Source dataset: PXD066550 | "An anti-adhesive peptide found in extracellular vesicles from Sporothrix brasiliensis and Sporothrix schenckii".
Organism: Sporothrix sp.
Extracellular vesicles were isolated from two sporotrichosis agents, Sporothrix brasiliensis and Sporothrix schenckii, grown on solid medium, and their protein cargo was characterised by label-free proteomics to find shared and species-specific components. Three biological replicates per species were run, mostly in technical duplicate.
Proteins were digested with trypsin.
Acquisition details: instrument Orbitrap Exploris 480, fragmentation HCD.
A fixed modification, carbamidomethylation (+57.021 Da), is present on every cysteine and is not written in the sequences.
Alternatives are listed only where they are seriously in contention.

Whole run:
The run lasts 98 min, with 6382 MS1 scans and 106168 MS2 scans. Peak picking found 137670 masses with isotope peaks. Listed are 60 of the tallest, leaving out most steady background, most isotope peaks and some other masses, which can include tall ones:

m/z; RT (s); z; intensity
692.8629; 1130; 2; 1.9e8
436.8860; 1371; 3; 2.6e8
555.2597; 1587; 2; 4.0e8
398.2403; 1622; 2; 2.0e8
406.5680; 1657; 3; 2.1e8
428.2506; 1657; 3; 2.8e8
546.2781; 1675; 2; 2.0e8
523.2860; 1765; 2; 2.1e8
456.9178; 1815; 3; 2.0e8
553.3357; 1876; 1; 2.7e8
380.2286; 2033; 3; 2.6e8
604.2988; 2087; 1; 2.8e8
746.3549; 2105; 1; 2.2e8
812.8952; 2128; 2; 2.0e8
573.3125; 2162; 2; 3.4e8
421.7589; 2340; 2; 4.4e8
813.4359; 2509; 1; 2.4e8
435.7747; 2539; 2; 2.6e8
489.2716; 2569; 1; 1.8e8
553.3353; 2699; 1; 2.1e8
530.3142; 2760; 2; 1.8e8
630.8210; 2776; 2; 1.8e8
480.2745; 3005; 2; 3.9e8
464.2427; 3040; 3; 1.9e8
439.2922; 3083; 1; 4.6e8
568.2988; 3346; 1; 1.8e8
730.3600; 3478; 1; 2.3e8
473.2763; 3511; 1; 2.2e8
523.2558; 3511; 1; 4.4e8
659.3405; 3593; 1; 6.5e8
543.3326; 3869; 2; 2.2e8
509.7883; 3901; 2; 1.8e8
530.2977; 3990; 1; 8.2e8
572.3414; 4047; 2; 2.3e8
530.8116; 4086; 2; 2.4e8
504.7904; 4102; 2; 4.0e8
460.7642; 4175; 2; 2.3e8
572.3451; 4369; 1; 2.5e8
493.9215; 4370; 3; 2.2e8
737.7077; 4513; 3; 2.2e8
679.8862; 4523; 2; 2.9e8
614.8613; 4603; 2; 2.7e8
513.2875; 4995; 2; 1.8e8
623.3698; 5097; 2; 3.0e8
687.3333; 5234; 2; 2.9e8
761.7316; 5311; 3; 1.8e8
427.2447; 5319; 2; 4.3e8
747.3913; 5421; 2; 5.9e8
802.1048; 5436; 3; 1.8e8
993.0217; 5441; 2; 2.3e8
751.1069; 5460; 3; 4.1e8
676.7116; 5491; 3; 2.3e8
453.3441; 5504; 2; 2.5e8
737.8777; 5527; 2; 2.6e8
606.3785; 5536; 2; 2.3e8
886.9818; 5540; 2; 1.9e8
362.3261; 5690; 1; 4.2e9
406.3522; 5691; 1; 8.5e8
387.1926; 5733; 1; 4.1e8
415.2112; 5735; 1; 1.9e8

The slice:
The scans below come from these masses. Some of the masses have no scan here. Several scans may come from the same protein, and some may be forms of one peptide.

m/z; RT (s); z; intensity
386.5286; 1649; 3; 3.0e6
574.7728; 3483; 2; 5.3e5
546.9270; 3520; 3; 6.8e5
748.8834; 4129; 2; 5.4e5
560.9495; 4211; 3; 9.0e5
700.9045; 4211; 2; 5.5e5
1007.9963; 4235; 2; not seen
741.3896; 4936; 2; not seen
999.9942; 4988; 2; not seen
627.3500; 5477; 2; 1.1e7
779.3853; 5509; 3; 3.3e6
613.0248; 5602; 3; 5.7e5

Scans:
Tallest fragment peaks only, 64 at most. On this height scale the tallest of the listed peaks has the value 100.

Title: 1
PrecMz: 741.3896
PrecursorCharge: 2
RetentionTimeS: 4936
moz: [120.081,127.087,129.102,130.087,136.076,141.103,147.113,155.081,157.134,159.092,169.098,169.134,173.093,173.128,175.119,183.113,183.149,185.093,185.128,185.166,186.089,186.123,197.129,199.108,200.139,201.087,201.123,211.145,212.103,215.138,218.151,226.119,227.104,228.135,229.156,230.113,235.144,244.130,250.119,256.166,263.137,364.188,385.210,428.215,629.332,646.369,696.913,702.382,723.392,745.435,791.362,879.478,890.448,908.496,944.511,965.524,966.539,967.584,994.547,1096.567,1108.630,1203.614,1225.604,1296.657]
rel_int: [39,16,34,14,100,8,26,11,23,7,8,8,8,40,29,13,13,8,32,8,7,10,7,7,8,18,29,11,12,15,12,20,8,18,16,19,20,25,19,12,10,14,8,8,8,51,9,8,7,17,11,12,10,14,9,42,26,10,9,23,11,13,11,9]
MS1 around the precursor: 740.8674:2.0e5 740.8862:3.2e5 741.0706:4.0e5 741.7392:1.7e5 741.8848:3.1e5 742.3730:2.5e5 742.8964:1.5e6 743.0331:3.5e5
Leading candidate: ALAEMGYVPVFQR picked at isotope +1, confident, 99%
From: Polyamine transporter tpo5 (TPO5_1, A0ABP0BZ93, Sporothrix eucalyptigena)
Fragment assignments: immonium Y (136.076), y5 (646.369), y8 (965.524), immonium F (120.081), b2 (185.128), y1 (175.119), y9 (1096.567), a2 (157.134), y6 (745.435), y7 (908.496), b3 (256.166), y10 (1225.604), y11 (1296.657), b4 (385.210), y5-NH3 (629.332)

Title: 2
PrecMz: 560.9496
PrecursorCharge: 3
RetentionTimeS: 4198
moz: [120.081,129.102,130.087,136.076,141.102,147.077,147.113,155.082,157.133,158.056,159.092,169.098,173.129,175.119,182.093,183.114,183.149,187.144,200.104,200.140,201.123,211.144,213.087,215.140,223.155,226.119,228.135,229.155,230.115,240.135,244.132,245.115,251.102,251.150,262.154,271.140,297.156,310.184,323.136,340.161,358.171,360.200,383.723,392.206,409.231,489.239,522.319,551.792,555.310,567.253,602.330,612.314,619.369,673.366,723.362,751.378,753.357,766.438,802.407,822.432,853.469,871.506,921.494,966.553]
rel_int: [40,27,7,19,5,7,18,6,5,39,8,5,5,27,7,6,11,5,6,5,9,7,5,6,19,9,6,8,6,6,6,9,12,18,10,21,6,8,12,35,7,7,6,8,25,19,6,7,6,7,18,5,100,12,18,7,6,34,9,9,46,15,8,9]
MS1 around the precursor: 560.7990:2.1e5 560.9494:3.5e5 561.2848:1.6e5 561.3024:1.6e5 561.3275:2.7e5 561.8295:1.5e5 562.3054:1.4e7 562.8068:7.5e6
Leading candidate: TNVHDLAQEAIENAR, probable, 90%
From: Protein-serine/threonine kinase (PDK2, A0ABP0BPM9, Sporothrix eucalyptigena)
Fragment assignments: y1 (175.119), y4 (489.239), y5 (602.330), y6 (673.366), y7 (802.407), b7 (751.378), b5 (567.253), y3 (360.200), b3-H2O (297.156)

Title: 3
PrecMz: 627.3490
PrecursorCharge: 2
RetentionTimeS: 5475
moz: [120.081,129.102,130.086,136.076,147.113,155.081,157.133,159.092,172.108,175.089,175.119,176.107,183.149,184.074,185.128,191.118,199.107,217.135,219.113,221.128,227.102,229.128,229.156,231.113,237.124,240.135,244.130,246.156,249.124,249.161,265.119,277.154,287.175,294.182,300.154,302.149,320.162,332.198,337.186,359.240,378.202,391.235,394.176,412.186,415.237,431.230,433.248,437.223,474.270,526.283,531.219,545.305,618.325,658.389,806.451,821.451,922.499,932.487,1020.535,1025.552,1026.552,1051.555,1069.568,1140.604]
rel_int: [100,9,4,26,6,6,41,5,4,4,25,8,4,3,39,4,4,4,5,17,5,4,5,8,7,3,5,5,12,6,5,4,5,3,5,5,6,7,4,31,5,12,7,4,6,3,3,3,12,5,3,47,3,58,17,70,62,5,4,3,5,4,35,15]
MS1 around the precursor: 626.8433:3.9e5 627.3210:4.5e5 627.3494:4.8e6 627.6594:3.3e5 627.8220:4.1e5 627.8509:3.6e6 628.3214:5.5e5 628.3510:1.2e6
Leading candidate: LAFTYLADIAR, confident, 99%
From: Protein transport protein SEC22 (SEC22, A0ABP0C665, Sporothrix eucalyptigena)
Fragment assignments: immonium F (120.081), y7 (821.451), y8 (922.499), y6 (658.389), y5 (545.305), a2 (157.133), b2 (185.128), y9 (1069.568), y3 (359.240), immonium Y (136.076), y1 (175.119), int FT-CO (221.128), y10 (1140.604), y4 (474.270), int FT (249.124), int FT-H2O (231.113), b3 (332.198), int FTY-H2O (394.176), int TY-CO (237.124), int YL-CO (249.161), int AFT (320.162), b4-H2O (415.237), int AFT-H2O (302.149), y2 (246.156), int TY (265.119), int AF (219.113), y9-H2O 2+ (526.283), int LAD (300.154), int TYL (378.202), int AF-CO (191.118), int YL (277.154), y9-H2O (1051.555), y2-NH3 (229.128), int FTY (412.186), b4 (433.248)

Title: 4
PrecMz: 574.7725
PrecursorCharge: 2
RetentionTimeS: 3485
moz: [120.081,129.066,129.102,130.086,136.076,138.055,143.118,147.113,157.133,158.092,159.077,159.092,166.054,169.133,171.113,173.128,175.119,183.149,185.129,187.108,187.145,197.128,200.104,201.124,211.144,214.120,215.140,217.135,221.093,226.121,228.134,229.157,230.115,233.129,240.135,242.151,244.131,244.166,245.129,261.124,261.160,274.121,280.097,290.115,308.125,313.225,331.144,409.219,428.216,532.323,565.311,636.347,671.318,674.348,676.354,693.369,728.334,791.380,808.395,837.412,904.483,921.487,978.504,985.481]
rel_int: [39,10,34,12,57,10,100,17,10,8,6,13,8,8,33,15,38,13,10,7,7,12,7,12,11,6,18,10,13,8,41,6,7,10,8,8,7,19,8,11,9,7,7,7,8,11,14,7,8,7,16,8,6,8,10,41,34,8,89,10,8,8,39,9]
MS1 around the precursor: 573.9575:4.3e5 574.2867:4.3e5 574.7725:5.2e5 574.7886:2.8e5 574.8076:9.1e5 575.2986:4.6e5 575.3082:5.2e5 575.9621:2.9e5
Leading candidate: YGSIGYAFDR, confident, 99%
From: a variant or close relative of Orotate phosphoribosyltransferase (URA5, A0ABP0CEY6, Sporothrix eucalyptigena)
Fragment assignments: immonium Y (136.076), immonium F (120.081), y1 (175.119), y6 (728.334), b2 (221.093), y9 (985.481), y1-NH3 (158.092), b3 (308.125), b3-H2O (290.115), y5 (671.318)

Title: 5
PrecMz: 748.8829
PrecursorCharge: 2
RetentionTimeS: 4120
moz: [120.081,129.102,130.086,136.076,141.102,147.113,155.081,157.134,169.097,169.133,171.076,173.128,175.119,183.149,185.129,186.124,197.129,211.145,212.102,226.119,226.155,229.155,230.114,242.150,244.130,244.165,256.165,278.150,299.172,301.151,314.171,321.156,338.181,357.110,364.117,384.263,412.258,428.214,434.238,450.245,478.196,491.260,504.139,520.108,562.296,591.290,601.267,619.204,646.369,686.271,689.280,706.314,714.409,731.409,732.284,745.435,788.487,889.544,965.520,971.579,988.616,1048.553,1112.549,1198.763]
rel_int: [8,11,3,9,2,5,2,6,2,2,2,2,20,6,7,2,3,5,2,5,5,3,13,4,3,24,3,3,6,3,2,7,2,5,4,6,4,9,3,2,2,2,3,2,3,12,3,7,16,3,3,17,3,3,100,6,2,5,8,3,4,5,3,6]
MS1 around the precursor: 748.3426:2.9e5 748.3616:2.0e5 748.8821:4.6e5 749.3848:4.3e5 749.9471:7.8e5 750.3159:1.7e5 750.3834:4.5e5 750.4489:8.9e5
Leading candidate: ALAEM[+15.9949]GYVPVFQR, confident, 99%
From: Polyamine transporter tpo5 (TPO5_1, A0ABP0BZ93, Sporothrix eucalyptigena)
Fragment assignments: y1 (175.119), y5 (646.369), immonium Y (136.076), y8 (965.520), immonium F (120.081), b2 (185.129), a2 (157.134), y6 (745.435), y9-CH4SO (1048.553), b3 (256.165), y9 (1112.549), y3 (450.245)

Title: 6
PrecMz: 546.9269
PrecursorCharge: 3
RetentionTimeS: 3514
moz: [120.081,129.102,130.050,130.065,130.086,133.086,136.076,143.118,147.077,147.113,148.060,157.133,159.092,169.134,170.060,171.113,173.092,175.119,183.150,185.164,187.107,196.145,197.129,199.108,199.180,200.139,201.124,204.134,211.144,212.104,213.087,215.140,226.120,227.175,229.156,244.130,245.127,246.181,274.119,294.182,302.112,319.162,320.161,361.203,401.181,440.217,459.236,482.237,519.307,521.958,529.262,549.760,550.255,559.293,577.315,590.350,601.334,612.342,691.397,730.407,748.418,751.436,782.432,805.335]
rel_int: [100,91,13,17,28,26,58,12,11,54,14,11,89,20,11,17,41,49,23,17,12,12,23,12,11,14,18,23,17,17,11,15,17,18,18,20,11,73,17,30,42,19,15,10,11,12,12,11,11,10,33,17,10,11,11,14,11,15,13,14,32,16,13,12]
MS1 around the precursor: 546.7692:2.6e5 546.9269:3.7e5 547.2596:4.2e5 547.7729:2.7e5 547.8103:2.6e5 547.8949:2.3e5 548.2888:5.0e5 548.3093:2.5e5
Leading candidate: TPNLDPDFDKSDFK, probable, 90%
From: Protein-serine/threonine kinase (PDK2, A0ABP0BPM9, Sporothrix eucalyptigena)
Fragment assignments: immonium F (120.081), y1-H2O (129.102), y1 (147.113), y2 (294.182), y1-NH3 (130.086), y9 2+ (549.760), a2 (171.113), b2 (199.108)

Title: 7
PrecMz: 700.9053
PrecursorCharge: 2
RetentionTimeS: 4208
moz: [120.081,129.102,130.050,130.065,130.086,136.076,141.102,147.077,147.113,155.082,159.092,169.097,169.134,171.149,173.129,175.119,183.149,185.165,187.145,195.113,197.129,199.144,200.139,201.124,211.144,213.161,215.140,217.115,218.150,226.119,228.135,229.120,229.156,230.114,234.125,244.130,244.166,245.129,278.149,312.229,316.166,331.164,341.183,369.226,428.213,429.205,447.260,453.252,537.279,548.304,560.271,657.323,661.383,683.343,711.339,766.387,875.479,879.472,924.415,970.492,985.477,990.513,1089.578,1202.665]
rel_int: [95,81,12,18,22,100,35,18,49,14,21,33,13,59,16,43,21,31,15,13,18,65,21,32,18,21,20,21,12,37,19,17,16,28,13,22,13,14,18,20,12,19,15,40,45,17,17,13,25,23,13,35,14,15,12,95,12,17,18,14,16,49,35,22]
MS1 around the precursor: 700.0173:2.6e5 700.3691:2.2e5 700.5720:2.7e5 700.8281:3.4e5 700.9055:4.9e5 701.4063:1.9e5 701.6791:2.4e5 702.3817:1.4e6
Leading candidate: VVIVDDVITAGTAK, confident, 99%
From: Orotate phosphoribosyltransferase (URA5, A0ABP0CEY6, Sporothrix eucalyptigena)
Fragment assignments: y1-H2O (129.102), b2 (199.144), a2 (171.149), y1 (147.113), y10 (990.513), y11 (1089.578), y2-NH3 (201.124), int TAG (230.114), y6 (548.304), y1-NH3 (130.086), y12 (1202.665), y2-H2O (200.139), b3 (312.229), int TAGT (331.164), y5 (447.260), y7 (661.383), y9 (875.479), y2 (218.150)

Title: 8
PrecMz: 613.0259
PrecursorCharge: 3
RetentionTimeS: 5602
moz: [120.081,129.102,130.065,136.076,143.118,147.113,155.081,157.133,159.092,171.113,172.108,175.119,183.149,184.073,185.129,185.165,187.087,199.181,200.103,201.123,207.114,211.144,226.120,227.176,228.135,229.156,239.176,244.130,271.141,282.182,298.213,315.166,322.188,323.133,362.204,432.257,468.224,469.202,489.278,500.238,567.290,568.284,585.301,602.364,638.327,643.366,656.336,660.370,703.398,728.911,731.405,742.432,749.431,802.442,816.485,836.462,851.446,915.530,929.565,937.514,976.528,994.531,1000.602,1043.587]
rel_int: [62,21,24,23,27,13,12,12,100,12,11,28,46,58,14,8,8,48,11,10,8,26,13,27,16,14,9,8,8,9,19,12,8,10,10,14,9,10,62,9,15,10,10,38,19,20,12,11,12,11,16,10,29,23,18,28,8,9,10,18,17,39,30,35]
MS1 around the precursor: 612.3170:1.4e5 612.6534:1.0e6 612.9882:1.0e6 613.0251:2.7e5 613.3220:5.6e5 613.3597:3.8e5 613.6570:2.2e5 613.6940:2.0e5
Leading candidate: GIPLATAAVGALAALDKER, probable, 90%
From: Orotate phosphoribosyltransferase (URA5, A0ABP0CEY6, Sporothrix eucalyptigena)
Fragment assignments: y10 (1043.587), y1 (175.119), a2 (143.118), y7 (802.442), y6 (731.405), y3 (432.257), b2 (171.113), y5 (660.370), y15 2+ (728.911), y8 (915.530)

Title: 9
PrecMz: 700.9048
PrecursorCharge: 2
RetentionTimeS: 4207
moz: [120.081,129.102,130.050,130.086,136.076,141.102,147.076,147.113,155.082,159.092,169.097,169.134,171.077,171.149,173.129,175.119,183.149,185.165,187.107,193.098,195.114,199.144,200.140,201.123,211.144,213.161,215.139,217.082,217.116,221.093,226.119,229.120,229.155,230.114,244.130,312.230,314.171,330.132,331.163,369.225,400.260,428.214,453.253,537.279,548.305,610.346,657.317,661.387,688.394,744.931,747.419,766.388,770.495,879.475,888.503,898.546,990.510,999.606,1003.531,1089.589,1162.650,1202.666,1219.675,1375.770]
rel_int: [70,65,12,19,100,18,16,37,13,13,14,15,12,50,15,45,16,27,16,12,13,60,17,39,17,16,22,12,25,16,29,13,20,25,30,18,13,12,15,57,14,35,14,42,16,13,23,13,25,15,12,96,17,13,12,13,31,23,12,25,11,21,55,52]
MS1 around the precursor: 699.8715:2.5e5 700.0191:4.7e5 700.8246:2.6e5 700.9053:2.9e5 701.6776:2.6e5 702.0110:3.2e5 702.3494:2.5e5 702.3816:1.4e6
The same precursor as scan 7 and at about the same time. Shared peaks include scan 7's b2, b3, y1, y6, y7, y10, y11 and y12.
Leading candidate: VVIVDDVITAGTAK, probable, 90%
From: Orotate phosphoribosyltransferase (URA5, A0ABP0CEY6, Sporothrix eucalyptigena)
Fragment assignments: y1-H2O (129.102), b2 (199.144), a2 (171.149), y2-NH3 (201.123), y1 (147.113), y10 (990.510), y11 (1089.589), y12 (1202.666), y1-NH3 (130.086), b3 (312.230), y2-H2O (200.140), y6 (548.305), y7 (661.387)

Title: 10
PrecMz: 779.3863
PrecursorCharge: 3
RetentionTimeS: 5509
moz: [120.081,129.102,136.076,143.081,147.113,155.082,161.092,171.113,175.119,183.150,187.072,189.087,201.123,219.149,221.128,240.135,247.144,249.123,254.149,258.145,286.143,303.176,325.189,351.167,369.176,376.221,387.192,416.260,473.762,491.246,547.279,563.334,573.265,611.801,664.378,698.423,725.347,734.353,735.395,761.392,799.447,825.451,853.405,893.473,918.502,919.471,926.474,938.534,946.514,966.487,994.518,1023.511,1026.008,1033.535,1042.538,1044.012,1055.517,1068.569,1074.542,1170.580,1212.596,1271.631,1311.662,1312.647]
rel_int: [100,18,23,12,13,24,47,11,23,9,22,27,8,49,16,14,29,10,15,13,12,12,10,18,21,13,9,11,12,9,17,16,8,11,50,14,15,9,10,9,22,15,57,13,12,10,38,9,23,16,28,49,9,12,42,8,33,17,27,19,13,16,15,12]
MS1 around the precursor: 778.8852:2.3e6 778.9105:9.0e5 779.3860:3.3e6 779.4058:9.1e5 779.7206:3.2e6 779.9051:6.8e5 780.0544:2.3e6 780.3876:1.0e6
Leading candidate: TSPTLRPYAFM[+15.9949]EFDTFIQR, confident, 99%
From: Protein transport protein SEC22 (SEC22, A0ABP0C665, Sporothrix eucalyptigena)
Fragment assignments: immonium F (120.081), y5 (664.378), a2 (161.092), y17-CH4SO 2+ (1042.538), y7 (926.474), y8 (1055.517), y17 2+ (1074.542), b2 (189.087), y1 (175.119), immonium Y (136.076), b4-H2O (369.176), y15-H2O 2+ (966.487), y4 (563.334), a3 (258.145), b3 (286.143), y2 (303.176), y3 (416.260), y6-H2O (761.392), b4 (387.192), y16 2+ (1026.008)
Likely interfering peptide: EGVTFGIGASFDTQK/2 at m/z 778.88, with y1 (147.113), b2 (187.072), y3 (376.221), y4 (491.246), y6 (725.347), y8 (853.405), y10 (1023.511), y11 (1170.580), y12 (1271.631)

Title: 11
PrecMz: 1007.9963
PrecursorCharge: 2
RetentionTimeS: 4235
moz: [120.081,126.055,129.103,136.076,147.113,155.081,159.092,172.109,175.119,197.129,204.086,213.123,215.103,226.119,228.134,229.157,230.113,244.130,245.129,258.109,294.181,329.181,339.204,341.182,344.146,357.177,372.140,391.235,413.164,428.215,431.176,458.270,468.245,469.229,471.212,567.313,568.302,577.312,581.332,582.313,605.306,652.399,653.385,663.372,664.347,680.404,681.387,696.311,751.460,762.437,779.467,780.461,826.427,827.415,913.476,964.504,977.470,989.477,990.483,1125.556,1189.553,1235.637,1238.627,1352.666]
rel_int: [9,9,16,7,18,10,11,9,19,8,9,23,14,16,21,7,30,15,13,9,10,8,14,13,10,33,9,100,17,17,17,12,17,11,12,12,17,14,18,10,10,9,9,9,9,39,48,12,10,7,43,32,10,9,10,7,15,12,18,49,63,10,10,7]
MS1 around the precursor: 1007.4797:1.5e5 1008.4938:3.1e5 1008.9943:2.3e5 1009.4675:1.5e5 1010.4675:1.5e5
Leading candidate: VQELENLPDGLSDM[+15.9949]PSVR, probable, 90%
From: Protein-serine/threonine kinase (PDK2, A0ABP0BPM9, Sporothrix eucalyptigena)
Fragment assignments: y11 (1189.553), y11-CH4SO (1125.556), b3 (357.177), b2 (228.134), y1 (175.119), y9 (977.470), b6-NH3 (696.311), y4 (458.270), y12-CH4SO (1238.627), b7 (826.427), y9-CH4SO (913.476), y5 (605.306), a3 (329.181)

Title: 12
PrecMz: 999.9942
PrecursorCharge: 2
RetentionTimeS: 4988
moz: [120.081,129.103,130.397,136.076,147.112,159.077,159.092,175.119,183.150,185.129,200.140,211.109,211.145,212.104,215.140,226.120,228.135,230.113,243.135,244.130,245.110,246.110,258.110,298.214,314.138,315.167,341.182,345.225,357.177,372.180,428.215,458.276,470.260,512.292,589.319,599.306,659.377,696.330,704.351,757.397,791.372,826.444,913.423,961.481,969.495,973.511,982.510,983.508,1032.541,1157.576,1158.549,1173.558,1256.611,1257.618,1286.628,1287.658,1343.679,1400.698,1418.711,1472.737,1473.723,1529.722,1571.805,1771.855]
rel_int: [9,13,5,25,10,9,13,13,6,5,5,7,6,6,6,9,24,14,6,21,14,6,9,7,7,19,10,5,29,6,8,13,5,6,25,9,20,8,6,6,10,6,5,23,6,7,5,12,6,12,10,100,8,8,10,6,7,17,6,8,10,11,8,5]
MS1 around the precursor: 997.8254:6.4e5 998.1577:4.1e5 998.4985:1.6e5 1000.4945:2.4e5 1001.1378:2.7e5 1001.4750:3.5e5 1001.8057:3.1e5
Compared with scan 11, this peptide measures about 16.00 Da lighter. The peaks in common include scan 11's b2, b3, b7, y1 and y4. Shifted by that mass: that scan's y9 to 961.481, y11 to 1173.558.
Leading candidate: VQELENLPDGLSDMPSVR, confident, 99%
From: Protein-serine/threonine kinase (PDK2, A0ABP0BPM9, Sporothrix eucalyptigena)
Fragment assignments: y11 (1173.558), b3 (357.177), y5 (589.319), b2 (228.135), y9 (961.481), y13 (1400.698), int QE-CO (230.113), y1 (175.119), y4 (458.276), y14 (1529.722), y12 (1286.628), y7 (791.372), b5 (599.306), int QE (258.110), b6-NH3 (696.330), b2-NH3 (211.109), b7 (826.444), int LP-CO (183.150), int LP (211.145), y6 (704.351), int EL (243.135), int EL-CO (215.140), int ELE (372.180), a2 (200.140), b4 (470.260), y16 (1771.855)

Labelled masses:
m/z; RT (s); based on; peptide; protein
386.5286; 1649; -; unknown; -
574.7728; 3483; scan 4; YGSIGYAFDR; a variant or close relative of URA5
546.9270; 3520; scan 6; TPNLDPDFDKSDFK; PDK2
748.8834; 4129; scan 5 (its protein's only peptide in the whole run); ALAEM[+15.9949]GYVPVFQR; Polyamine transporter tpo5 (A0ABP0BZ93) (rests on one peptide)
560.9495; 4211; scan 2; TNVHDLAQEAIENAR; PDK2
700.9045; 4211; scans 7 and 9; VVIVDDVITAGTAK; URA5
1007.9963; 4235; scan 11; VQELENLPDGLSDM[+15.9949]PSVR; PDK2
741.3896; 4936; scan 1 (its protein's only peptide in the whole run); ALAEMGYVPVFQR picked at isotope +1; Polyamine transporter tpo5 (A0ABP0BZ93) (rests on one peptide)
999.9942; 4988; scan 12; VQELENLPDGLSDMPSVR; PDK2
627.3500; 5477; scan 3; LAFTYLADIAR; SEC22
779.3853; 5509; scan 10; TSPTLRPYAFM[+15.9949]EFDTFIQR; SEC22
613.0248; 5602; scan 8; GIPLATAAVGALAALDKER; URA5

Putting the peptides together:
- Scans 2, 6, 11 and 12: 3 peptides of Protein-serine/threonine kinase (PDK2, A0ABP0BPM9, Sporothrix eucalyptigena). These scans cover residues 60-77, 266-280 and 382-395 of its 494 residues.
- Scans 3 and 10: 2 peptides of Protein transport protein SEC22 (SEC22, A0ABP0C665, Sporothrix eucalyptigena). These scans cover residues 85-95 and 107-125 of its 219 residues.
- Scans 4, 7, 8 and 9: 3 peptides of Orotate phosphoribosyltransferase (URA5, A0ABP0CEY6, Sporothrix eucalyptigena) or of its close relatives.